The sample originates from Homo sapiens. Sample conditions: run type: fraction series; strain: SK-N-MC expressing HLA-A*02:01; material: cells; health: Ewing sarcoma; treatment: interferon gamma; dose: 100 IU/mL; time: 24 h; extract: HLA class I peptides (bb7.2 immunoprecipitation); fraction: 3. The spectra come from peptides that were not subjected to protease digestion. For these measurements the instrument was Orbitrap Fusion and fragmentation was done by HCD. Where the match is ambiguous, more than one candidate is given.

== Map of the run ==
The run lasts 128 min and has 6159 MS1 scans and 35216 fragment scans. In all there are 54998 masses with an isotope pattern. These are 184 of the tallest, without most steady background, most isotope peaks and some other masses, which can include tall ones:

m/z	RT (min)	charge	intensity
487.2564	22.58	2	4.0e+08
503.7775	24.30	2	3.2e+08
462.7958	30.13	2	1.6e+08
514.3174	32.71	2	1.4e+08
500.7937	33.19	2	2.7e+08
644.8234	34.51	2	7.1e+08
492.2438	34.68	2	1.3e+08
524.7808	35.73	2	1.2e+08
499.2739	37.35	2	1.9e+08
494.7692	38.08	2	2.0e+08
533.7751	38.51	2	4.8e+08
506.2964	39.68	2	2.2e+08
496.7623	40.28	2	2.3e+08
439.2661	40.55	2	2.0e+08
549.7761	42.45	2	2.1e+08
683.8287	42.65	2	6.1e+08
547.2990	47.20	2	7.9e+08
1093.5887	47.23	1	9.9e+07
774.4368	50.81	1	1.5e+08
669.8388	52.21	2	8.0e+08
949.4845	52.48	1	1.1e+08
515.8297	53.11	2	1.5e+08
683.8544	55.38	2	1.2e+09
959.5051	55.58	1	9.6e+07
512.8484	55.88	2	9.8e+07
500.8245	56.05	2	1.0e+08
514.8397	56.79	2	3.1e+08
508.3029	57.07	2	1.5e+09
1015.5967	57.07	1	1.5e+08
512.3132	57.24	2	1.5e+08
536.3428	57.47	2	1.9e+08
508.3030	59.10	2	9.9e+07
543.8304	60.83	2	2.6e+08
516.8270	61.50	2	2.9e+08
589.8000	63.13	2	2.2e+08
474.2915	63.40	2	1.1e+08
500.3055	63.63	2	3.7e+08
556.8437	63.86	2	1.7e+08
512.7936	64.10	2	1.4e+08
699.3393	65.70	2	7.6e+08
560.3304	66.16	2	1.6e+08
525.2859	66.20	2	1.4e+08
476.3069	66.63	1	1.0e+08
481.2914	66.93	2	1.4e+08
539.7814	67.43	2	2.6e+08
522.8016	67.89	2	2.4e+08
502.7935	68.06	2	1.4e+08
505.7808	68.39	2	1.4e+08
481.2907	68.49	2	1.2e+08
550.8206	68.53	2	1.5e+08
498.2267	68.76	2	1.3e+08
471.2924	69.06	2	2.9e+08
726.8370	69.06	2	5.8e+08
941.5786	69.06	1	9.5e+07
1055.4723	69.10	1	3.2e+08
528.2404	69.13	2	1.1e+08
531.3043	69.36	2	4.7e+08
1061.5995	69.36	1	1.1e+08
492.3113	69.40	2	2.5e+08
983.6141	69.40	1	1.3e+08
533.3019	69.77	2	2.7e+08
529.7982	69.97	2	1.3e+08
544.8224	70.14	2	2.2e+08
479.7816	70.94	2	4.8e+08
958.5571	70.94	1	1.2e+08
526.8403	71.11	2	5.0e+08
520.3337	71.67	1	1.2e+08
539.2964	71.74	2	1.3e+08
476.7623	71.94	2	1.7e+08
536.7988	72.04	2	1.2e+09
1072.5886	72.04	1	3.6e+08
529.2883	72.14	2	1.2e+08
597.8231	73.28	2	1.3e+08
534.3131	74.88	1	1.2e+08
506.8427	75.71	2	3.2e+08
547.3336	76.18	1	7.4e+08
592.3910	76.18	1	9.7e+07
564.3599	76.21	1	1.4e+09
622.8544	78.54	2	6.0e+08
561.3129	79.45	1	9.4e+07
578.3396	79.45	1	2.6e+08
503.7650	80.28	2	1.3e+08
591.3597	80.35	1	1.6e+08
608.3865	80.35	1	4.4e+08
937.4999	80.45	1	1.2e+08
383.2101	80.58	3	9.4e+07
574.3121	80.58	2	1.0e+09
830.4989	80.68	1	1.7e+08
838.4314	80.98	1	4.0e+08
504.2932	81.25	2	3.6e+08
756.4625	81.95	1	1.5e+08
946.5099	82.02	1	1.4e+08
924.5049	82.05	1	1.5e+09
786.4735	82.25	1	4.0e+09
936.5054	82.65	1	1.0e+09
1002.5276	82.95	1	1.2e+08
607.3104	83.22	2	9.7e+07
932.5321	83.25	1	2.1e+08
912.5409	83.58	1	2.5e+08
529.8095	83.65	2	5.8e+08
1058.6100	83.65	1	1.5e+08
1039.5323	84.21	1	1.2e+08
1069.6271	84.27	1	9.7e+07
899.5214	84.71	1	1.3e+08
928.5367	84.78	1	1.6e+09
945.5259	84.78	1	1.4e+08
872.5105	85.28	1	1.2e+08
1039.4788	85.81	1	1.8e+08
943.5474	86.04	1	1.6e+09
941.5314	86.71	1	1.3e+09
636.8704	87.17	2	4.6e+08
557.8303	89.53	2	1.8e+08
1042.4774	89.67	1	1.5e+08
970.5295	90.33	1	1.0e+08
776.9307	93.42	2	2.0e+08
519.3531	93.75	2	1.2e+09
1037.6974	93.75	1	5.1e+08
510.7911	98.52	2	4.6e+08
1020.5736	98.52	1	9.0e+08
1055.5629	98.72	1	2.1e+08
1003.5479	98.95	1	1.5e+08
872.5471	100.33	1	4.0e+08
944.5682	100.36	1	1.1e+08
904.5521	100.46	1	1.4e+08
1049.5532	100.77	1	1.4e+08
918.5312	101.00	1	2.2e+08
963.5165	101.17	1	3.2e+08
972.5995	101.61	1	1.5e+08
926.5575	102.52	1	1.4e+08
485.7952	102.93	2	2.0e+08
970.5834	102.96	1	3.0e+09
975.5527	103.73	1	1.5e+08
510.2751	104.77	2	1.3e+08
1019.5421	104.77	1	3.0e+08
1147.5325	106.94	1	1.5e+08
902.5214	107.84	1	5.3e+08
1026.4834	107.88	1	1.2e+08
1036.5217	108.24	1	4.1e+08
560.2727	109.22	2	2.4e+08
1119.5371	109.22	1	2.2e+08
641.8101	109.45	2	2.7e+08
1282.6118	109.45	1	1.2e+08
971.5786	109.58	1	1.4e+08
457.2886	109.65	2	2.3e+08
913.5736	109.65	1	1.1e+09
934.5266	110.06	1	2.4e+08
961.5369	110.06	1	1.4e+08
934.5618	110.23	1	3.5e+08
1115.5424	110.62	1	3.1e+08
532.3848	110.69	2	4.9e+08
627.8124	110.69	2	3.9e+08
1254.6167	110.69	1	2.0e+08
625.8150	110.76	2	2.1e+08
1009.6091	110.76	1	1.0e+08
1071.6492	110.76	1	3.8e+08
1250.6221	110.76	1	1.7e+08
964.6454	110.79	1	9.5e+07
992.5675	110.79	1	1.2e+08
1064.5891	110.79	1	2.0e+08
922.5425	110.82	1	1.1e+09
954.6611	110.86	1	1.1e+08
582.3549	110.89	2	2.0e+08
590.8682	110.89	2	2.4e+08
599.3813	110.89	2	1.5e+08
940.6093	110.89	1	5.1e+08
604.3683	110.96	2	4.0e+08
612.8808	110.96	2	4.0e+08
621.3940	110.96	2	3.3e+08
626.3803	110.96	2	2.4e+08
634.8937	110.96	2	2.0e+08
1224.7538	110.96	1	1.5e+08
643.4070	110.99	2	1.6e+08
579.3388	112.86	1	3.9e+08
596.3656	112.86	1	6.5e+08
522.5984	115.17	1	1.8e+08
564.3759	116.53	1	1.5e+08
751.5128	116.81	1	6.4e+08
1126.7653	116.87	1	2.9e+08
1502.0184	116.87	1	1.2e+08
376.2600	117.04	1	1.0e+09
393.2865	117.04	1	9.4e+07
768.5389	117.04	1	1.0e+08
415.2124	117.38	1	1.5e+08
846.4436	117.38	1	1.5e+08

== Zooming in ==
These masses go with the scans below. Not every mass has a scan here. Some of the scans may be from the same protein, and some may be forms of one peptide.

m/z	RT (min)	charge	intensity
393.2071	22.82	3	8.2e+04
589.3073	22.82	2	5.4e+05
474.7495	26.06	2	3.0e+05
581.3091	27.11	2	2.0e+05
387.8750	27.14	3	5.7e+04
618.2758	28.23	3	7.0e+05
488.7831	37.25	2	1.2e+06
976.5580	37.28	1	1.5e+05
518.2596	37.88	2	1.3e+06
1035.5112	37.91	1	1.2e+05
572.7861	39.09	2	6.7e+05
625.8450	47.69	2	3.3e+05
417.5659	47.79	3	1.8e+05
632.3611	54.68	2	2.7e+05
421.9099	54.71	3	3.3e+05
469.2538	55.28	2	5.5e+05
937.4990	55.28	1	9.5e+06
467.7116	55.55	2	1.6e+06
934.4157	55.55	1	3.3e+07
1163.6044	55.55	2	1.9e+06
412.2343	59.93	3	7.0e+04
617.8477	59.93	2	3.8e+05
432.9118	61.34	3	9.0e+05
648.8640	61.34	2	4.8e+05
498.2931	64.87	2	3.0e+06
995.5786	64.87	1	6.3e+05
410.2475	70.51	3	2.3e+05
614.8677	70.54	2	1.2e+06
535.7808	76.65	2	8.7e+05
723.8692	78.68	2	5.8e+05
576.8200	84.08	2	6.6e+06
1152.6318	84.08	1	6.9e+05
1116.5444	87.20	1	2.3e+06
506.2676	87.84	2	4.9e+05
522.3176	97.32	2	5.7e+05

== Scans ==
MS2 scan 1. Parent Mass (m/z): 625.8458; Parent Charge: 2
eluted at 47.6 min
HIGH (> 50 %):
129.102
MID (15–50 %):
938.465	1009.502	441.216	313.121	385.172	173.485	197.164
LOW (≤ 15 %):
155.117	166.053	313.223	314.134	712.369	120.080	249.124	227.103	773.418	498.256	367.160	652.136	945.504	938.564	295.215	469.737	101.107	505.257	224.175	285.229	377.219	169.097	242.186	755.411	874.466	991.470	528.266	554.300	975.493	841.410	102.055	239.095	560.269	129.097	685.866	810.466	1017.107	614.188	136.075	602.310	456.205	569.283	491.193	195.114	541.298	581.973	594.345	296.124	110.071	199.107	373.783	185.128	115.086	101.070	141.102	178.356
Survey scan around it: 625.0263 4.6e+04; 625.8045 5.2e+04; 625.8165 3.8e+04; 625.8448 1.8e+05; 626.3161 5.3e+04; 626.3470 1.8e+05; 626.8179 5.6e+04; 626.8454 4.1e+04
Peak labels: [(166.053, "y1 +M(+15.99)"), (313.121, "y2 +F"), (441.216, "y3 +K"), (554.300, "y4 +I"), (712.369, "y6 +SA"), (841.410, "y7 +E"), (938.465, "y8 +P"), (469.737, "y8(2+)"), (1009.502, "y9 +A"), (505.257, "y9(2+)"), (242.186, "b2 +KI"), (313.223, "b3 +A"), (810.466, "b8"), (938.564, "b9 +K"), (249.124, "y2-CH4SO"), (377.219, "y3-CH4SO"), (874.466, "y8-CH4SO"), (945.504, "y9-CH4SO"), (224.175, "b2-H2O"), (295.215, "b3-H2O"), (101.107, "a1"), (285.229, "a3"), (296.124, "int. PES-H2O"), (314.134, "int. PES"), (385.172, "int. APES"), (498.256, "int. PESAI"), (102.055, "immonium E"), (120.080, "immonium F")]
Suggested sequence: KIAPESAIKFM(+15.99) (secure, 99%)

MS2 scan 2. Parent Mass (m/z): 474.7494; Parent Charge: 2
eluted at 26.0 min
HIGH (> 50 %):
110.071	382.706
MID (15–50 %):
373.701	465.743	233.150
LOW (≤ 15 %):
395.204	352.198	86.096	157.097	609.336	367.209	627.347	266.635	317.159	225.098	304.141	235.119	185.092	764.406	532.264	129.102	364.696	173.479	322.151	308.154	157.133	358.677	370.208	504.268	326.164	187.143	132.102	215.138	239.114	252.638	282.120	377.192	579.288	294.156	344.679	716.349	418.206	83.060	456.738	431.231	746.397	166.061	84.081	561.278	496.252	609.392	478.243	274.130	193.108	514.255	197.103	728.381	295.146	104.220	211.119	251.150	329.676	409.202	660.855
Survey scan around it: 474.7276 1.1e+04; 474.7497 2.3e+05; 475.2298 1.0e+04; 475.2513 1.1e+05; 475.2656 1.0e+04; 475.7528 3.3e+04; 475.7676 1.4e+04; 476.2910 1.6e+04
Peak labels: [(132.102, "y1 +I"), (233.150, "y2 +T"), (370.208, "y3 +H"), (627.347, "y6 +SGL"), (764.406, "y7 +H"), (382.706, "y7(2+)"), (431.231, "y8(2+) +P"), (185.092, "b2 +SP"), (322.151, "b3 +H"), (579.288, "b6 +SGL"), (716.349, "b7 +H"), (358.677, "b7(2+)"), (409.202, "b8(2+) +T"), (215.138, "y2-H2O"), (352.198, "y3-H2O"), (609.336, "y6-H2O"), (746.397, "y7-H2O"), (373.701, "y7-H2O(2+)"), (304.141, "b3-H2O"), (561.278, "b6-H2O"), (157.097, "a2"), (294.156, "a3"), (465.743, "p-H2O(2+)"), (197.103, "int. HS-CO"), (211.119, "int. HT-CO"), (225.098, "int. HS"), (235.119, "int. PH"), (239.114, "int. HT"), (251.150, "int. LH"), (282.120, "int. HSG"), (395.204, "int. HSGL"), (86.096, "immonium L/I"), (110.071, "immonium H")]
Suggested sequence: SPHSGLHTI (secure, 99%)

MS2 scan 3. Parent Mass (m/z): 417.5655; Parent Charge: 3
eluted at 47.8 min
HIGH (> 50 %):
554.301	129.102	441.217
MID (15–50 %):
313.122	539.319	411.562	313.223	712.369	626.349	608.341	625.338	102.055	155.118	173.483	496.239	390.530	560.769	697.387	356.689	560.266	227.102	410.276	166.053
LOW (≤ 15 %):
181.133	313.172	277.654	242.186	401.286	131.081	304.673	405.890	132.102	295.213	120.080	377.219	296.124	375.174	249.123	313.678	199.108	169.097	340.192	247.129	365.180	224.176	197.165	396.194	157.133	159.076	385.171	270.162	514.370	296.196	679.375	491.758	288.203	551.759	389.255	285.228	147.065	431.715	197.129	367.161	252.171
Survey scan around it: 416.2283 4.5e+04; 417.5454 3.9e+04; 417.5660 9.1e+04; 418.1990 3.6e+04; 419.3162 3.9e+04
The same neutral mass as scan 1, in a different charge state and at about the same time. The peaks in common include scan 1's b2, b3, y1, y2, y3, y4 and y6.
Peak labels: [(166.053, "y1 +M(+15.99)"), (313.122, "y2 +F"), (441.217, "y3 +K"), (554.301, "y4 +I"), (277.654, "y4(2+)"), (625.338, "y5 +A"), (313.172, "y5(2+)"), (712.369, "y6 +S"), (356.689, "y6(2+)"), (242.186, "b2 +KI"), (313.223, "b3 +A"), (410.276, "b4 +P"), (539.319, "b5 +E"), (270.162, "b5(2+)"), (626.349, "b6 +S"), (313.678, "b6(2+)"), (697.387, "b7 +A"), (249.123, "y2-CH4SO"), (377.219, "y3-CH4SO"), (224.176, "b2-H2O"), (295.213, "b3-H2O"), (296.196, "b3-NH3"), (197.129, "b4-NH3(2+)"), (608.341, "b6-H2O"), (304.673, "b6-H2O(2+)"), (679.375, "b7-H2O"), (340.192, "b7-H2O(2+)"), (285.228, "a3"), (411.562, "p-H2O(3+)"), (131.081, "int. SA-CO"), (159.076, "int. SA"), (169.097, "int. AP"), (199.108, "int. PE-CO"), (227.102, "int. PE"), (385.171, "int. APES"), (389.255, "int. IKF"), (102.055, "immonium E"), (120.080, "immonium F")]
Suggested sequence: KIAPESAIKFM(+15.99) (secure, 99%)

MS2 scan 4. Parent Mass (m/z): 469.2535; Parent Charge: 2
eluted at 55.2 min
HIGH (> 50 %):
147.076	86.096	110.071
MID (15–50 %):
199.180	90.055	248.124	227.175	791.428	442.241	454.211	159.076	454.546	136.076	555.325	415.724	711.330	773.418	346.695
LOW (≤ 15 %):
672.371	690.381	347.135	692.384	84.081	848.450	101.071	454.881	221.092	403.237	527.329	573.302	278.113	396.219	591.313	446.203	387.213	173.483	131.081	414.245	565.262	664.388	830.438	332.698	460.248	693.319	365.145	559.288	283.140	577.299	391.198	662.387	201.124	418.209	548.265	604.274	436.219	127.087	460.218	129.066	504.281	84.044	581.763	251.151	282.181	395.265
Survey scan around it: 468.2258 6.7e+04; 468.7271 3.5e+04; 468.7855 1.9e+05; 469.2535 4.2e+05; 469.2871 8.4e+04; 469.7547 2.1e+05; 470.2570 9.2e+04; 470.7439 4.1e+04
Peak labels: [(90.055, "y1 +A"), (147.076, "y2 +G"), (248.124, "y3 +T"), (548.265, "y7"), (711.330, "y8 +Y"), (227.175, "b2 +II"), (504.281, "b5 +YGG"), (591.313, "b6 +S"), (690.381, "b7 +V"), (791.428, "b8 +T"), (848.450, "b9 +G"), (129.066, "y2-H2O"), (693.319, "y8-H2O"), (573.302, "b6-H2O"), (672.371, "b7-H2O"), (773.418, "b8-H2O"), (830.438, "b9-H2O"), (199.180, "a2"), (662.387, "a7"), (460.248, "p-H2O(2+)"), (131.081, "int. TG-CO"), (159.076, "int. TG"), (201.124, "int. VT"), (221.092, "int. YG"), (278.113, "int. YGG"), (365.145, "int. YGGS"), (391.198, "int. IYGG"), (86.096, "immonium L/I"), (136.076, "immonium Y")]
Suggested sequence: IIYGGSVTGA (secure, 99%)

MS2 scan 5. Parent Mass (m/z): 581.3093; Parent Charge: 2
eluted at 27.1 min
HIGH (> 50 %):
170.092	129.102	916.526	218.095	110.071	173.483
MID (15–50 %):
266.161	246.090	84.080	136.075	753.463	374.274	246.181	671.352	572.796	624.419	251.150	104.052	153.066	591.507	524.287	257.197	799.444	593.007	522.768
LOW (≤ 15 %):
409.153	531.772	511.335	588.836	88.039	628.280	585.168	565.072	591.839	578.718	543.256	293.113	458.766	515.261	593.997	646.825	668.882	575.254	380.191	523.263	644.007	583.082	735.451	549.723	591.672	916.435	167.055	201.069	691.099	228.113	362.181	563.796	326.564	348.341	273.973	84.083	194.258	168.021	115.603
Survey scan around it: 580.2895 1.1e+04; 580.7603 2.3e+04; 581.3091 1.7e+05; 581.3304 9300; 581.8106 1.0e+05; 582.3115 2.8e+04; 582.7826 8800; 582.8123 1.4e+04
Peak labels: [(246.181, "y2 +KV"), (374.274, "y3 +K"), (511.335, "y4 +H"), (624.419, "y5 +L"), (753.463, "y6 +E"), (916.526, "y7 +Y"), (458.766, "y7(2+)"), (524.287, "y8(2+) +M"), (246.090, "b2 +NM"), (409.153, "b3 +Y"), (916.435, "b7"), (522.768, "b8(2+) +K"), (735.451, "y6-H2O"), (218.095, "a2"), (572.796, "p-NH3(2+)"), (362.181, "int. ELH-H2O"), (380.191, "int. ELH"), (543.256, "int. YELH"), (84.080, "immonium K-NH3"), (104.052, "immonium M"), (110.071, "immonium H"), (136.075, "immonium Y")]
Suggested sequence: NMYELHKKV (secure, 99%)

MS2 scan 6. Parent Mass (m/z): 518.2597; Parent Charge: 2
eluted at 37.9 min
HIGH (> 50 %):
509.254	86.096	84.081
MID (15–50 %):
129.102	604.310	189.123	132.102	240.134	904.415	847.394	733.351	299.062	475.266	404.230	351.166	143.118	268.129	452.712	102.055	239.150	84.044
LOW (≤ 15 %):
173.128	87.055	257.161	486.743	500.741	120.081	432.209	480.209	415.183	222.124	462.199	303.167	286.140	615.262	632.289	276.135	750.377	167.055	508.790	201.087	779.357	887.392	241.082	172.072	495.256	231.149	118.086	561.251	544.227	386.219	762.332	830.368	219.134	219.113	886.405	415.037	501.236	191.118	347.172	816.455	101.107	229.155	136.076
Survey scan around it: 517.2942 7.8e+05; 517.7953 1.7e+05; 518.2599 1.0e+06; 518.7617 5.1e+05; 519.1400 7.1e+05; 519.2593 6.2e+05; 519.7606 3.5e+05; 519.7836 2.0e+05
Peak labels: [(132.102, "y1 +L"), (189.123, "y2 +G"), (303.167, "y3 +N"), (432.209, "y4 +E"), (561.251, "y5 +E"), (632.289, "y6 +A"), (779.357, "y7 +F"), (257.161, "b2 +KQ"), (404.230, "b3 +F"), (475.266, "b4 +A"), (604.310, "b5 +E"), (733.351, "b6 +E"), (847.394, "b7 +N"), (904.415, "b8 +G"), (452.712, "b8(2+)"), (286.140, "y3-NH3"), (415.183, "y4-NH3"), (544.227, "y5-NH3"), (615.262, "y6-NH3"), (762.332, "y7-NH3"), (239.150, "b2-H2O"), (240.134, "b2-NH3"), (386.219, "b3-H2O"), (830.368, "b7-NH3"), (886.405, "b8-H2O"), (887.392, "b8-NH3"), (101.107, "a1"), (509.254, "p-H2O(2+)"), (172.072, "int. NG"), (191.118, "int. FA-CO"), (201.087, "int. AE"), (219.113, "int. FA"), (276.135, "int. QF"), (347.172, "int. QFA"), (84.044, "immonium E-H2O"), (84.081, "immonium K-NH3"), (86.096, "immonium L/I"), (87.055, "immonium N"), (102.055, "immonium E"), (120.081, "immonium F")]
Suggested sequence: KQFAEENGL (secure, 99%)

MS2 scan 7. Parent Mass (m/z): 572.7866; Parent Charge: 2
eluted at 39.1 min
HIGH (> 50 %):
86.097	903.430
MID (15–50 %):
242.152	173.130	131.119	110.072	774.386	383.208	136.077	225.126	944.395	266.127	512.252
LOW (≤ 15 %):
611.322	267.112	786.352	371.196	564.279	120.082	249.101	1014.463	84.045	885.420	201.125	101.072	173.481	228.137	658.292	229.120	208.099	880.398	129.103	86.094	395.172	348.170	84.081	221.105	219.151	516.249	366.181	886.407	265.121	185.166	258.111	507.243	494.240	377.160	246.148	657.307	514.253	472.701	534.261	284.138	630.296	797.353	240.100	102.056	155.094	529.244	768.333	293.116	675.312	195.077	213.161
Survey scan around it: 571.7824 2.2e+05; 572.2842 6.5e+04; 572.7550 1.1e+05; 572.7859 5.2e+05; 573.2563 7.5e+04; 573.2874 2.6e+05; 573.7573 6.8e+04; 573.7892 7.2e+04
Peak labels: [(246.148, "y2 +QV"), (383.208, "y3 +H"), (512.252, "y4 +E"), (611.322, "y5 +V"), (774.386, "y6 +Y"), (903.430, "y7 +E"), (516.249, "y8(2+) +Q"), (242.152, "b2 +LQ"), (371.196, "b3 +E"), (534.261, "b4 +Y"), (514.253, "b8(2+)"), (228.137, "y2-H2O"), (229.120, "y2-NH3"), (366.181, "y3-NH3"), (494.240, "y4-H2O"), (885.420, "y7-H2O"), (886.407, "y7-NH3"), (1014.463, "y8-NH3"), (507.243, "y8-H2O(2+)"), (225.126, "b2-NH3"), (564.279, "p-NH3(2+)"), (240.100, "int. QE-H2O"), (249.101, "int. EH-H2O"), (258.111, "int. QE"), (265.121, "int. EY-CO"), (266.127, "int. HQ"), (267.112, "int. EH"), (293.116, "int. EY"), (377.160, "int. EHQ-H2O"), (395.172, "int. EHQ"), (529.244, "int. YVEH"), (84.045, "immonium E-H2O"), (86.097, "immonium L/I"), (101.072, "immonium Q"), (102.056, "immonium E"), (110.072, "immonium H"), (136.077, "immonium Y")]
Suggested sequence: LQEYVEHQV (secure, 99%)

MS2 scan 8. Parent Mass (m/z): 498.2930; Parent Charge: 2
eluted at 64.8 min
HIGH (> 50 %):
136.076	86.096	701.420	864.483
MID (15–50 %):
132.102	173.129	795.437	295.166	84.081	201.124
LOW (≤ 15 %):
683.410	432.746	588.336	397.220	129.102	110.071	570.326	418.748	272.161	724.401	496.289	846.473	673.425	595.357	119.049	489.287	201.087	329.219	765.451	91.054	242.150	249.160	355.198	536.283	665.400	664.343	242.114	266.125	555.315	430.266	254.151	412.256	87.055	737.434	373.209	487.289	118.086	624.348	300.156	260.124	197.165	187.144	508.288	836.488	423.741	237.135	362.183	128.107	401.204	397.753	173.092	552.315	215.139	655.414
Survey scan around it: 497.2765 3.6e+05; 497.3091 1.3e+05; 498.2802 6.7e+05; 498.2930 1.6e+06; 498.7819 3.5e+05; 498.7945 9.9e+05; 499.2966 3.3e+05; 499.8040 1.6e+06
Peak labels: [(132.102, "y1 +L"), (295.166, "y2 +Y"), (329.219, "b3 +KSL"), (430.266, "b4 +T"), (487.289, "b5 +G"), (588.336, "b6 +T"), (701.420, "b7 +L"), (864.483, "b8 +Y"), (432.746, "b8(2+)"), (412.256, "b4-H2O"), (570.326, "b6-H2O"), (683.410, "b7-H2O"), (846.473, "b8-H2O"), (423.741, "b8-H2O(2+)"), (673.425, "a7"), (836.488, "a8"), (489.287, "p-H2O(2+)"), (187.144, "int. LT-CO"), (215.139, "int. LT"), (242.114, "int. TGT-H2O"), (260.124, "int. TGT"), (373.209, "int. LTGT"), (84.081, "immonium K-NH3"), (86.096, "immonium L/I"), (136.076, "immonium Y")]
Suggested sequence: KSLTGTLYL (secure, 99%)
Further peaks fit a co-eluting peptide: SIAEVVHQL, 2+, precursor 498.28. Ions: b2 201.124, b3 272.161, y3 397.220, b4 401.204, y4 496.289, y5 595.357, y6 724.401, y7 795.437

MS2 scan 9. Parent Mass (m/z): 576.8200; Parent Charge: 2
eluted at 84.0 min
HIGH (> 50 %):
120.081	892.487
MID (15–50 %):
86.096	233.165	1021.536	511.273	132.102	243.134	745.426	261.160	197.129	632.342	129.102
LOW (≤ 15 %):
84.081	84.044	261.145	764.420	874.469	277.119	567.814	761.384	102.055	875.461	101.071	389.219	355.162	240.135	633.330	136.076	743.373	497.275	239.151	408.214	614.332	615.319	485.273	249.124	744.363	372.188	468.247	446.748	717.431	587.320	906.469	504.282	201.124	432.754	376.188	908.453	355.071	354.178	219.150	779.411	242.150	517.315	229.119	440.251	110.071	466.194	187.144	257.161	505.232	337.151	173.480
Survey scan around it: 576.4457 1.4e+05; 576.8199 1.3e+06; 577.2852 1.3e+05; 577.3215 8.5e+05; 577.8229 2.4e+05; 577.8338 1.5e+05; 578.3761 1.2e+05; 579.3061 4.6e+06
Peak labels: [(132.102, "y1 +I"), (261.145, "y2 +E"), (408.214, "y3 +F"), (764.420, "y6 +KDI"), (261.160, "b2 +FL"), (389.219, "b3 +Q"), (517.315, "b4 +K"), (632.342, "b5 +D"), (745.426, "b6 +I"), (892.487, "b7 +F"), (446.748, "b7(2+)"), (1021.536, "b8 +E"), (511.273, "b8(2+)"), (243.134, "y2-H2O"), (372.188, "b3-NH3"), (614.332, "b5-H2O"), (615.319, "b5-NH3"), (875.461, "b7-NH3"), (233.165, "a2"), (717.431, "a6"), (567.814, "p-H2O(2+)"), (201.124, "int. DI-CO"), (229.119, "int. DI"), (242.150, "int. LQ"), (249.124, "int. FE-CO"), (257.161, "int. QK"), (277.119, "int. FE"), (376.188, "int. DIF"), (485.273, "int. LQKD"), (504.282, "int. KDIF"), (505.232, "int. DIFE"), (84.044, "immonium E-H2O"), (84.081, "immonium K-NH3"), (86.096, "immonium L/I"), (101.071, "immonium Q"), (102.055, "immonium E"), (120.081, "immonium F")]
Suggested sequence: FLQKDIFEI (secure, 99%)

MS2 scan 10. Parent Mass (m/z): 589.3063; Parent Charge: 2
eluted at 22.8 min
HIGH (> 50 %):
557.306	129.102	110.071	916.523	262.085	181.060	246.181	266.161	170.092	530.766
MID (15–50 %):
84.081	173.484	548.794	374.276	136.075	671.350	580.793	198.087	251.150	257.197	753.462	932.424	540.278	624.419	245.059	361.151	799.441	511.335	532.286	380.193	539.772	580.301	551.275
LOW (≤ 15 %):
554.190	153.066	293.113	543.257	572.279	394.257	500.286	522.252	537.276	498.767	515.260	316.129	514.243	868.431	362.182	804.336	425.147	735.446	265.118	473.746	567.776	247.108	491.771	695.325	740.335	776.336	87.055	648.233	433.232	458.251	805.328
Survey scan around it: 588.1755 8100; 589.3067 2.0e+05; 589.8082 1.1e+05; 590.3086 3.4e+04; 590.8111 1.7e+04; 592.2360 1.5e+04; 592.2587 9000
Compared with scan 5, the neutral mass is about 15.99 Da heavier. The peaks in common include scan 5's y2, y3, y4, y5, y6 and y7. Moved by the same mass, divided by the ion's charge: scan 5's b2 to 262.085, b3 to 425.147, b7 to 932.424, b8(2+) to 530.766, y8(2+) to 532.286.
Peak labels: [(246.181, "y2 +KV"), (374.276, "y3 +K"), (511.335, "y4 +H"), (624.419, "y5 +L"), (753.462, "y6 +E"), (916.523, "y7 +Y"), (532.286, "y8(2+) +M(+15.99)"), (262.085, "b2 +NM(+15.99)"), (425.147, "b3 +Y"), (554.190, "b4 +E"), (804.336, "b6 +LH"), (932.424, "b7 +K"), (530.766, "b8(2+) +K"), (735.446, "y6-H2O"), (500.286, "y8-CH4SO(2+)"), (198.087, "b2-CH4SO"), (245.059, "b2-NH3"), (361.151, "b3-CH4SO"), (740.335, "b6-CH4SO"), (868.431, "b7-CH4SO"), (522.252, "b8-NH3(2+)"), (87.055, "a1"), (776.336, "a6"), (557.306, "p-CH4SO(2+)"), (580.301, "p-H2O(2+)"), (580.793, "p-NH3(2+)"), (251.150, "int. LH"), (257.197, "int. KK"), (265.118, "int. YE-CO"), (266.161, "int. HK"), (293.113, "int. YE"), (362.182, "int. ELH-H2O"), (380.193, "int. ELH"), (394.257, "int. HKK"), (543.257, "int. YELH"), (84.081, "immonium K-NH3"), (110.071, "immonium H"), (136.075, "immonium Y")]
Suggested sequence: NM(+15.99)YELHKKV (secure, 99%)

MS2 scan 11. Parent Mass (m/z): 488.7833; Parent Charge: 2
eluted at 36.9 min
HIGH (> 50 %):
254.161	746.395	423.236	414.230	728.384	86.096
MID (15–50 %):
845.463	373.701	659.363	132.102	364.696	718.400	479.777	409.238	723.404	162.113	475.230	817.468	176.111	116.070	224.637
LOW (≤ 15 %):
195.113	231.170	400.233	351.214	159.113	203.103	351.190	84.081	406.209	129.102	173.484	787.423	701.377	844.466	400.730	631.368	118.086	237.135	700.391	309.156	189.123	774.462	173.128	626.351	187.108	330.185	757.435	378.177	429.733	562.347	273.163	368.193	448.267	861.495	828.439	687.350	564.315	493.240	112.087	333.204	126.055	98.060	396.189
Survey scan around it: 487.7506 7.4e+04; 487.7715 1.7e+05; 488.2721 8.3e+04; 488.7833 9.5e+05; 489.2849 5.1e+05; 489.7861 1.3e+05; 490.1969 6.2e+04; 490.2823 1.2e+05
Peak labels: [(132.102, "y1 +I"), (231.170, "y2 +V"), (626.351, "y6"), (723.404, "y7 +P"), (254.161, "b2 +RP"), (351.214, "b3 +P"), (448.267, "b4 +P"), (224.637, "b4(2+)"), (273.163, "b5(2+) +P"), (659.363, "b6 +N"), (330.185, "b6(2+)"), (746.395, "b7 +S"), (373.701, "b7(2+)"), (845.463, "b8 +V"), (423.236, "b8(2+)"), (414.230, "y4-H2O"), (237.135, "b2-NH3"), (333.204, "b3-H2O"), (728.384, "b7-H2O"), (364.696, "b7-H2O(2+)"), (828.439, "b8-NH3"), (631.368, "a6"), (718.400, "a7"), (817.468, "a8"), (479.777, "p-H2O(2+)"), (159.113, "int. SV-CO"), (187.108, "int. SV"), (195.113, "int. PP"), (309.156, "int. PPN"), (396.189, "int. PPNS"), (406.209, "int. PPPN"), (493.240, "int. PPPNS"), (86.096, "immonium L/I"), (112.087, "immonium R-NH3")]
Suggested sequence: RPPPPNSVI (secure, 98%)

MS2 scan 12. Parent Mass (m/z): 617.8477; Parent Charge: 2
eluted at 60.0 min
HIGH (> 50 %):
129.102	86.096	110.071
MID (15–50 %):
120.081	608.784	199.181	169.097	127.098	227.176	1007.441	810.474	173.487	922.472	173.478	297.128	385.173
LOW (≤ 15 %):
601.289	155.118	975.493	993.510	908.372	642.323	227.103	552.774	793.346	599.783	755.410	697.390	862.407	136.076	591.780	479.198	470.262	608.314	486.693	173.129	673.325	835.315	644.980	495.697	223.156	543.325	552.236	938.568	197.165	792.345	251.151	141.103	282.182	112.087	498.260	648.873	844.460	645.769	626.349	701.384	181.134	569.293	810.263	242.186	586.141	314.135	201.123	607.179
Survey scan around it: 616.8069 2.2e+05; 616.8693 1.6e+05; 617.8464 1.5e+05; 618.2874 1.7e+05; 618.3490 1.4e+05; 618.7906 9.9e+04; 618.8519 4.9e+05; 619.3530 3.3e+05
Compared with scan 3, this peptide measures about 15.99 Da lighter. Shared peaks include scan 3's b2, b6 and b7. Shifted by that mass: that scan's y2 to 297.128.
Peak labels: [(297.128, "y2 +FM"), (922.472, "y8"), (993.510, "y9 +A"), (242.186, "b2 +KI"), (626.349, "b6"), (697.390, "b7 +A"), (810.474, "b8 +I"), (938.568, "b9 +K"), (543.325, "b10(2+) +F"), (975.493, "y9-H2O"), (282.182, "int. IAP"), (314.135, "int. PES"), (385.173, "int. APES"), (498.260, "int. PESAI"), (86.096, "immonium L/I"), (120.081, "immonium F")]
Suggested sequence: KIAPESAIKFM (secure, 99%)

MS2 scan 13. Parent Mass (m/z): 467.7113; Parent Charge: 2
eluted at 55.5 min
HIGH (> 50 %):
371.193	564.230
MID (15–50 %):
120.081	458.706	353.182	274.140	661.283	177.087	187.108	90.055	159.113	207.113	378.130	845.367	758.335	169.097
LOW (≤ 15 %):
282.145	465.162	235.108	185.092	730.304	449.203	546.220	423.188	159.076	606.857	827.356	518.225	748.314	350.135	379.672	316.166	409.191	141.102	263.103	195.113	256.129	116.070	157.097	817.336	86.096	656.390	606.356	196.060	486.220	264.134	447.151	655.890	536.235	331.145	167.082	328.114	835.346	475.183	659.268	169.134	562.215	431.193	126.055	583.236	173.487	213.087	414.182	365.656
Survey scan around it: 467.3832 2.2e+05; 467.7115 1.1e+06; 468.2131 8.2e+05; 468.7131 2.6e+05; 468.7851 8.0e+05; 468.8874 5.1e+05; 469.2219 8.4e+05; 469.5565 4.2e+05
Peak labels: [(90.055, "y1 +A"), (177.087, "y2 +S"), (274.140, "y3 +P"), (371.193, "y4 +P"), (486.220, "y5 +D"), (748.314, "y7 +FD"), (835.346, "y8 +S"), (187.108, "b2 +VS"), (449.203, "b4 +FD"), (564.230, "b5 +D"), (661.283, "b6 +P"), (758.335, "b7 +P"), (845.367, "b8 +S"), (159.076, "y2-H2O"), (256.129, "y3-H2O"), (353.182, "y4-H2O"), (583.236, "y6-H2O"), (730.304, "y7-H2O"), (817.336, "y8-H2O"), (169.097, "b2-H2O"), (316.166, "b3-H2O"), (431.193, "b4-H2O"), (546.220, "b5-H2O"), (827.356, "b8-H2O"), (159.113, "a2"), (536.235, "a5"), (458.706, "p-H2O(2+)"), (157.097, "int. PS-CO"), (167.082, "int. PS-H2O"), (185.092, "int. PS"), (195.113, "int. PP"), (207.113, "int. SF-CO"), (213.087, "int. DP"), (235.108, "int. SF"), (263.103, "int. FD"), (264.134, "int. PPS-H2O"), (282.145, "int. PPS"), (328.114, "int. DDP"), (350.135, "int. SFD"), (378.130, "int. FDD"), (465.162, "int. SFDD"), (475.183, "int. FDDP"), (120.081, "immonium F")]
Suggested sequence: VSFDDPPSA (secure, 99%)

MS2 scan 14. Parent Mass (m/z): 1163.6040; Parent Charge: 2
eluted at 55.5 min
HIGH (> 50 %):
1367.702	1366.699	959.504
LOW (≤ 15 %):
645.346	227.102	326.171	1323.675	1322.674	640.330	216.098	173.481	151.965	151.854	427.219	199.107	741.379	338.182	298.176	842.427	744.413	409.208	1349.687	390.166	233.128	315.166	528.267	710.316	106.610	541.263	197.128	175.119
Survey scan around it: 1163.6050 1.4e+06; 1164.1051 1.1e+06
Peak labels: none made
Suggested sequence: no peptide assigned

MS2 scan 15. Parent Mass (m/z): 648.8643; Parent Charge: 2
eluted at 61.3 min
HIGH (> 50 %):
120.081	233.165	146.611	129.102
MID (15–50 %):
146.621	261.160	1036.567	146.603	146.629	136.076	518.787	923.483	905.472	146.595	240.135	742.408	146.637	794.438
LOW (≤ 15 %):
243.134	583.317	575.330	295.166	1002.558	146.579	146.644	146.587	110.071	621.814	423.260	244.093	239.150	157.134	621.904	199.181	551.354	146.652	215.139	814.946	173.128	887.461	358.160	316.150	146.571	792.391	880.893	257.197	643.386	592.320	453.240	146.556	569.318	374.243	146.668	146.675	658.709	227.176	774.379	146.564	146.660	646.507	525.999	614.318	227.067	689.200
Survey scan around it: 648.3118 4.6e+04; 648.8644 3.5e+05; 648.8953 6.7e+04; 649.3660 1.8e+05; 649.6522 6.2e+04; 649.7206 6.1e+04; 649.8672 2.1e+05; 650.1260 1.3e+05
Peak labels: [(295.166, "y2 +YL"), (423.260, "y3 +K"), (551.354, "y4 +K"), (794.438, "y6 +DQ"), (923.483, "y7 +E"), (1036.567, "y8 +L"), (518.787, "y8(2+)"), (575.330, "y9(2+) +L"), (261.160, "b2 +FL"), (374.243, "b3 +L"), (1002.558, "b8"), (583.317, "b9(2+) +Y"), (905.472, "y7-H2O"), (453.240, "y7-H2O(2+)"), (233.165, "a2"), (199.181, "int. LL-CO"), (215.139, "int. LE-CO"), (227.176, "int. LL"), (243.134, "int. LE"), (244.093, "int. DQ"), (257.197, "int. KK"), (358.160, "int. LED"), (120.081, "immonium F"), (136.076, "immonium Y")]
Suggested sequence: FLLEDQKKYL (secure, 99%)

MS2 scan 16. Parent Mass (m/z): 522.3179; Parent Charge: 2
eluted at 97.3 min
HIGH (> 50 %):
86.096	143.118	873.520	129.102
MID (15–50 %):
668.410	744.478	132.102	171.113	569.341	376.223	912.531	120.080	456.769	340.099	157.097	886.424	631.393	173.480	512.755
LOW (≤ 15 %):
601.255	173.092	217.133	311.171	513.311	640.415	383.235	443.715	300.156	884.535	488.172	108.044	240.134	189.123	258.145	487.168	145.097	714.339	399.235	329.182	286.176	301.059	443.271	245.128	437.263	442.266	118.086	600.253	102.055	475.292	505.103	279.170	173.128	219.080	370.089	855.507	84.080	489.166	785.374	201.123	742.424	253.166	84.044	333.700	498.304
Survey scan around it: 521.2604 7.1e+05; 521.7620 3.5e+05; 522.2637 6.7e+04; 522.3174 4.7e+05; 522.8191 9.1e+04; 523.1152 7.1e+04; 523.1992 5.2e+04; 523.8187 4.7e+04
Peak labels: [(132.102, "y1 +L"), (279.170, "y2 +F"), (376.223, "y3 +P"), (475.292, "y4 +V"), (631.393, "y5 +R"), (744.478, "y6 +L"), (873.520, "y7 +E"), (437.263, "y7(2+)"), (171.113, "b2 +GL"), (300.156, "b3 +E"), (569.341, "b5 +LR"), (668.410, "b6 +V"), (383.235, "b7(2+) +P"), (912.531, "b8 +F"), (456.769, "b8(2+)"), (855.507, "y7-H2O"), (143.118, "a2"), (640.415, "a6"), (884.535, "a8"), (513.311, "p-H2O(2+)"), (217.133, "int. PF-CO"), (245.128, "int. PF"), (399.235, "int. ELR"), (498.304, "int. ELRV"), (84.044, "immonium E-H2O"), (86.096, "immonium L/I"), (102.055, "immonium E"), (120.080, "immonium F")]
Suggested sequence: GLELRVPFL (secure, 99%)

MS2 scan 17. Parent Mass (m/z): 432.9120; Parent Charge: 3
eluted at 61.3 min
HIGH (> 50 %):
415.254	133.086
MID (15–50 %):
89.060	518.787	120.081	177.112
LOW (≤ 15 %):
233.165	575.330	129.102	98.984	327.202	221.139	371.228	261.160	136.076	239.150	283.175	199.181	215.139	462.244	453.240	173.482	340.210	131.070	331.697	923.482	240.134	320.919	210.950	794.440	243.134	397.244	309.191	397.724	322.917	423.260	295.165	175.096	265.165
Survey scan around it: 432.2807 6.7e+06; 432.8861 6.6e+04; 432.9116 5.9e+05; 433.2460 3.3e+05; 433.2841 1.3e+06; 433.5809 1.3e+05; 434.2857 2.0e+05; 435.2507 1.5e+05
The same neutral mass as scan 15, at another charge and at about the same time. The peaks in common include that scan's b2, y2, y3, y6, y7, y8(2+) and y9(2+).
Peak labels: [(295.165, "y2 +YL"), (423.260, "y3 +K"), (340.210, "y5(2+) +QK"), (794.440, "y6 +D"), (397.724, "y6(2+)"), (923.482, "y7 +E"), (462.244, "y7(2+)"), (518.787, "y8(2+) +L"), (575.330, "y9(2+) +L"), (261.160, "b2 +FL"), (331.697, "y5-NH3(2+)"), (453.240, "y7-H2O(2+)"), (233.165, "a2"), (120.081, "immonium F"), (136.076, "immonium Y")]
Suggested sequence: FLLEDQKKYL (secure, 99%)

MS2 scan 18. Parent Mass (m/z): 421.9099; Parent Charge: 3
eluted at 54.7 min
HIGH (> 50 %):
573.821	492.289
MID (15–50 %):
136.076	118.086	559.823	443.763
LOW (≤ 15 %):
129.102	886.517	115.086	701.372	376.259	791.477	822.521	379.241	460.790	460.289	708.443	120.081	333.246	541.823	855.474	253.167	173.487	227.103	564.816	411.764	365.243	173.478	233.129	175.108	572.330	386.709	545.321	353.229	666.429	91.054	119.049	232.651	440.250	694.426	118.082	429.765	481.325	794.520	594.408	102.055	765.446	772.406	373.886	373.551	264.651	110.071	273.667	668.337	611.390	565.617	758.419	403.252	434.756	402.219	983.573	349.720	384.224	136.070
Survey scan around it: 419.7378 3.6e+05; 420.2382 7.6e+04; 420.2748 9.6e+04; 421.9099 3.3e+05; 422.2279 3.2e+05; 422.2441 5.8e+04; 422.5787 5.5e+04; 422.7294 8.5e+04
Peak labels: [(118.086, "y1 +V"), (545.321, "b4"), (379.241, "b6(2+) +IV"), (886.517, "b7 +E"), (443.763, "b7(2+)"), (983.573, "b8 +P"), (492.289, "b8(2+)"), (573.821, "b9(2+) +Y"), (481.325, "b4-CH4SO"), (264.651, "b4-NH3(2+)"), (594.408, "b5-CH4SO"), (822.521, "b7-CH4SO"), (434.756, "b7-H2O(2+)"), (564.816, "b9-H2O(2+)"), (227.103, "int. EP"), (102.055, "immonium E"), (136.076, "immonium Y")]
Suggested sequence: KM(+15.99)LRIVEPYV (secure, 99%)

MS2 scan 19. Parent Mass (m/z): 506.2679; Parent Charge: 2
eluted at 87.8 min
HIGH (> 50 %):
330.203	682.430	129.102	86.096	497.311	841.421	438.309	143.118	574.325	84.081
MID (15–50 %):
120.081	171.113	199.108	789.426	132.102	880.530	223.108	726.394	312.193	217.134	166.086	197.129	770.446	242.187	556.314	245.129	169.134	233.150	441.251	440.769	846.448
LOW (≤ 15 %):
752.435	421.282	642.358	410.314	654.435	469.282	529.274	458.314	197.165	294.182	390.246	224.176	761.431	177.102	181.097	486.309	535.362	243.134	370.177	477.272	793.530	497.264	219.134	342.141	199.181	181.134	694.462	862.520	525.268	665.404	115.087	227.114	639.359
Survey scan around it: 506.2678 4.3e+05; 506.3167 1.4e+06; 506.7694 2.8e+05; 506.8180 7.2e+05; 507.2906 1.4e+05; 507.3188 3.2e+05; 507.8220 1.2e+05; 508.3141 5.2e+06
Peak labels: [(166.086, "y1 +F"), (223.108, "y2 +G"), (370.177, "y3 +F"), (639.359, "y5 +RL"), (726.394, "y6 +S"), (841.421, "y7 +D"), (171.113, "b2 +GL"), (529.274, "b5 +DSR"), (642.358, "b6 +L"), (789.426, "b7 +F"), (846.448, "b8 +G"), (143.118, "a2"), (761.431, "a7"), (497.264, "p-H2O(2+)"), (86.096, "immonium L/I"), (120.081, "immonium F")]
Suggested sequence: GLDSRLFGF (secure, 99%)

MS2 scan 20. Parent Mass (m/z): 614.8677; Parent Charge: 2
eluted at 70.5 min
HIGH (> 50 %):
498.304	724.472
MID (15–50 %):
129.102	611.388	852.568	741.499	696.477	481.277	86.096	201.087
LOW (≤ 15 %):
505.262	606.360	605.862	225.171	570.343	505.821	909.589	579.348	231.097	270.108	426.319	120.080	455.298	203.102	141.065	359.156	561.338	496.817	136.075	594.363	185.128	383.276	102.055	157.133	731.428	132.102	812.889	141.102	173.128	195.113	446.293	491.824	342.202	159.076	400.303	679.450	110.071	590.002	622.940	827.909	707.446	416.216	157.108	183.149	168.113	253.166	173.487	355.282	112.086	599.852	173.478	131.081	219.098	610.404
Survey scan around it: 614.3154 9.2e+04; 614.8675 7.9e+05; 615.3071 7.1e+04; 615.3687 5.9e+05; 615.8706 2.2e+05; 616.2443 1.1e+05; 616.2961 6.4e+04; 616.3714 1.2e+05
Peak labels: [(219.098, "y2 +EA"), (505.262, "y5 +KGT"), (731.428, "y7 +LL"), (383.276, "b3 +RIL"), (498.304, "b4 +D"), (611.388, "b5 +L"), (724.472, "b6 +L"), (852.568, "b7 +K"), (909.589, "b8 +G"), (455.298, "b8(2+)"), (505.821, "b9(2+) +T"), (570.343, "b10(2+) +E"), (201.087, "y2-H2O"), (359.156, "y4-H2O"), (253.166, "b2-NH3"), (481.277, "b4-NH3"), (594.363, "b5-NH3"), (707.446, "b6-NH3"), (446.293, "b8-H2O(2+)"), (496.817, "b9-H2O(2+)"), (561.338, "b10-H2O(2+)"), (355.282, "a3"), (696.477, "a6"), (605.862, "p-H2O(2+)"), (131.081, "int. GT-CO"), (141.065, "int. GT-H2O"), (159.076, "int. GT"), (203.102, "int. TE-CO"), (231.097, "int. TE"), (342.202, "int. ILD"), (416.216, "int. KGTE"), (86.096, "immonium L/I"), (102.055, "immonium E"), (112.086, "immonium R-NH3"), (606.360, "p-H2O(2+) M+1")]
Suggested sequence: RILDLLKGTEA (secure, 99%)

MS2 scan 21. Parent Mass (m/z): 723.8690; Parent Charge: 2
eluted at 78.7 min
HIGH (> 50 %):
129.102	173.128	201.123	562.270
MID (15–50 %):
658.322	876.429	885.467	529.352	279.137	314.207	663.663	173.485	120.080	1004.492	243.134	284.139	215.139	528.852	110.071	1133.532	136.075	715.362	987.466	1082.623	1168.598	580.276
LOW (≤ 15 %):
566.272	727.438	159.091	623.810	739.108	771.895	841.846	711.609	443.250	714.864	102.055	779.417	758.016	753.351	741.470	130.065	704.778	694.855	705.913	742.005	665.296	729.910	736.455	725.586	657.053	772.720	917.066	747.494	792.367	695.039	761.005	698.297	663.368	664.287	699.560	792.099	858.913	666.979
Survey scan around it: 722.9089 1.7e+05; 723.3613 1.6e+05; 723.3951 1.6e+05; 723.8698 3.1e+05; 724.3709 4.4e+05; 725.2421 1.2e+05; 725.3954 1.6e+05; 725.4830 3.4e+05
Peak labels: [(279.137, "y2 +M(+15.99)I"), (562.270, "y4 +PW"), (876.429, "y7 +GKE"), (1004.492, "y8 +Q"), (1133.532, "y9 +E"), (623.810, "y10(2+) +L"), (201.123, "b2 +SL"), (314.207, "b3 +L"), (443.250, "b4 +E"), (885.467, "b8"), (1168.598, "b10 +PW"), (658.322, "b11(2+) +M(+15.99)"), (215.139, "y2-CH4SO"), (987.466, "y8-NH3"), (173.128, "a2"), (714.864, "p-H2O(2+)"), (715.362, "p-NH3(2+)"), (243.134, "int. LE"), (284.139, "int. PW"), (102.055, "immonium E"), (159.091, "immonium W")]
Suggested sequence: SLLEQGKEPWM(+15.99)I (secure, 99%)

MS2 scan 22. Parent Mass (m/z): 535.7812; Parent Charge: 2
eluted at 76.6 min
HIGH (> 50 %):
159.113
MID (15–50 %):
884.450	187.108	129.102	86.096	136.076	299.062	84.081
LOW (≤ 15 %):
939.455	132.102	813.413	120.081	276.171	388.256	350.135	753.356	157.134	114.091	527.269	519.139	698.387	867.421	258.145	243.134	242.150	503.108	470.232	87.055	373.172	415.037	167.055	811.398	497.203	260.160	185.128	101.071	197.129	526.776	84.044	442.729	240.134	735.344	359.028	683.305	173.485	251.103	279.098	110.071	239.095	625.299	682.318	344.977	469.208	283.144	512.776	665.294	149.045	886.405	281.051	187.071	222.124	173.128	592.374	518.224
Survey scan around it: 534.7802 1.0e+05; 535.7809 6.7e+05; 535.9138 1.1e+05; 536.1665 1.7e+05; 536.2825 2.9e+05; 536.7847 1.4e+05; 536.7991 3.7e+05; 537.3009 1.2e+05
Peak labels: [(132.102, "y1 +I"), (260.160, "y2 +Q"), (388.256, "y3 +K"), (698.387, "y5 +YF"), (813.413, "y6 +D"), (884.450, "y7 +A"), (442.729, "y7(2+)"), (187.108, "b2 +SV"), (258.145, "b3 +A"), (373.172, "b4 +D"), (683.305, "b6 +YF"), (811.398, "b7 +K"), (939.455, "b8 +Q"), (470.232, "b8(2+)"), (114.091, "y1-H2O"), (242.150, "y2-H2O"), (243.134, "y2-NH3"), (867.421, "y7-NH3"), (240.134, "b3-H2O"), (518.224, "b5-H2O"), (665.294, "b6-H2O"), (159.113, "a2"), (526.776, "p-H2O(2+)"), (527.269, "p-NH3(2+)"), (187.071, "int. AD"), (251.103, "int. DY-CO"), (276.171, "int. FK"), (279.098, "int. DY"), (350.135, "int. ADY"), (497.203, "int. ADYF"), (84.044, "immonium Q-NH3"), (84.081, "immonium K-NH3"), (86.096, "immonium L/I"), (101.071, "immonium Q"), (120.081, "immonium F"), (136.076, "immonium Y")]
Suggested sequence: SVADYFKQI (secure, 99%)

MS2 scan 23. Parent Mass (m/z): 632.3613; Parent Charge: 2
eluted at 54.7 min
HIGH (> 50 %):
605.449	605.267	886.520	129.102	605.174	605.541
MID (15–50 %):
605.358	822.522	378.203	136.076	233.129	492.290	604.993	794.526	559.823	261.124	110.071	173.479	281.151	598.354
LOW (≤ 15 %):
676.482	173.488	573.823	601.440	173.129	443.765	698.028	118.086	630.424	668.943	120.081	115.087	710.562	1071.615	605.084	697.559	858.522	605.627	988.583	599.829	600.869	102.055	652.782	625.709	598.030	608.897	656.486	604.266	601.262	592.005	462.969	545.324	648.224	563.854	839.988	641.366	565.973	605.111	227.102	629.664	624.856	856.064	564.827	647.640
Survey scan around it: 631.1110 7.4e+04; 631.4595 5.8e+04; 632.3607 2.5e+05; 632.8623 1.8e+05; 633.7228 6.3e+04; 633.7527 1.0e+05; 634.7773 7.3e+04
The same neutral mass as scan 18, at another charge and at about the same time. Recurring here: that scan's b4, b7, b7(2+), b8(2+), b9(2+) and y1.
Peak labels: [(118.086, "y1 +V"), (281.151, "y2 +Y"), (378.203, "y3 +P"), (988.583, "y8"), (545.324, "b4"), (886.520, "b7 +IVE"), (443.765, "b7(2+)"), (492.290, "b8(2+) +P"), (573.823, "b9(2+) +Y"), (1071.615, "y9-CH4SO"), (822.522, "b7-CH4SO"), (858.522, "a7"), (102.055, "immonium E"), (136.076, "immonium Y")]
Suggested sequence: KM(+15.99)LRIVEPYV (secure, 99%)

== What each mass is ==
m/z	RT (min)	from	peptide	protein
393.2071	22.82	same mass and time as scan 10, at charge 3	NM(+15.99)YELHKKV	EIF3F
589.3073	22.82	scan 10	NM(+15.99)YELHKKV	EIF3F
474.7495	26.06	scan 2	SPHSGLHTI	KDM6A
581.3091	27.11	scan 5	NMYELHKKV	EIF3F
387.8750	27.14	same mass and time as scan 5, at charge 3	NMYELHKKV	EIF3F
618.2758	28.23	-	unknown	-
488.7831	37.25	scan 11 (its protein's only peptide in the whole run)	RPPPPNSVI	TFDP1 (rests on one peptide)
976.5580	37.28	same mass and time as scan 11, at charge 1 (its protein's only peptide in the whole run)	RPPPPNSVI	TFDP1 (rests on one peptide)
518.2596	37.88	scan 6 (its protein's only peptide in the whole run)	KQFAEENGL	RAB14 (rests on one peptide)
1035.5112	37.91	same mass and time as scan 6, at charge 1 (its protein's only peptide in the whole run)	KQFAEENGL	RAB14 (rests on one peptide)
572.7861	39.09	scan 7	LQEYVEHQV	ASNS
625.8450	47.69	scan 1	KIAPESAIKFM(+15.99)	SLC25A23 (or a close relative)
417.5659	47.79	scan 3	KIAPESAIKFM(+15.99)	SLC25A23 (or a close relative)
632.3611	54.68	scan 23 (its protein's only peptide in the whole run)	KM(+15.99)LRIVEPYV	RPL7L1 (rests on one peptide)
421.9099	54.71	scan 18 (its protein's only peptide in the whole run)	KM(+15.99)LRIVEPYV	RPL7L1 (rests on one peptide)
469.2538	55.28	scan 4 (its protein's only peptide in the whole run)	IIYGGSVTGA	TPI1 (rests on one peptide)
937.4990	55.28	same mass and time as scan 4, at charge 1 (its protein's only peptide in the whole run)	IIYGGSVTGA	TPI1 (rests on one peptide)
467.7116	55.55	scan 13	VSFDDPPSA	FUS (or a close relative)
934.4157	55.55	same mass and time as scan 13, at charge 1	VSFDDPPSA	FUS (or a close relative)
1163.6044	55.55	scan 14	unknown	-
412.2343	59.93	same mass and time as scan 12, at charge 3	KIAPESAIKFM	SLC25A23 (or a close relative)
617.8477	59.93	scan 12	KIAPESAIKFM	SLC25A23 (or a close relative)
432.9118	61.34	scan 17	FLLEDQKKYL	MTMR6
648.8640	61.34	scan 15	FLLEDQKKYL	MTMR6
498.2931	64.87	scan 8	KSLTGTLYL	MTMR6
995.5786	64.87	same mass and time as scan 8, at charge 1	KSLTGTLYL	MTMR6
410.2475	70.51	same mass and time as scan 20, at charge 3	RILDLLKGTEA	CDK5RAP3
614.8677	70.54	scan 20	RILDLLKGTEA	CDK5RAP3
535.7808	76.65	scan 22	SVADYFKQI	FUS
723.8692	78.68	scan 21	SLLEQGKEPWM(+15.99)I	ZNF565
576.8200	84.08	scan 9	FLQKDIFEI	ZNF565
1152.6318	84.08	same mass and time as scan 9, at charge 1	FLQKDIFEI	ZNF565
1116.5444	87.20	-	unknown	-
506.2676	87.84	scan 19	GLDSRLFGF	KDM6A
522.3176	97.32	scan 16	GLELRVPFL	ASNS

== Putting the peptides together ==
- Scans 2 and 19: 2 peptides of Lysine-specific demethylase 6A (KDM6A, O15550). These scans cover residues 51-59 and 846-854 of its 1401 residues.
- Scans 7 and 16: 2 peptides of Asparagine synthetase [glutamine-hydrolyzing] (ASNS, P08243). These scans cover residues 413-421 and 485-493 of its 561 residues.
- Scans 8, 15 and 17: 2 peptides of Phosphatidylinositol-3,5-bisphosphate 3-phosphatase MTMR6 (MTMR6, Q9Y217). These scans cover residues 23-31 and 460-469 of its 621 residues.
- Scans 9 and 21: 2 peptides of Zinc finger protein 565 (ZNF565, Q8N9K5). These scans cover residues 96-107 and 126-134 of its 539 residues.
- Scans 13 and 22: 2 peptides of RNA-binding protein FUS (FUS, P35637). These scans cover residues 300-308 and 339-347 of its 526 residues. 1 of the peptides could also come from a close relative.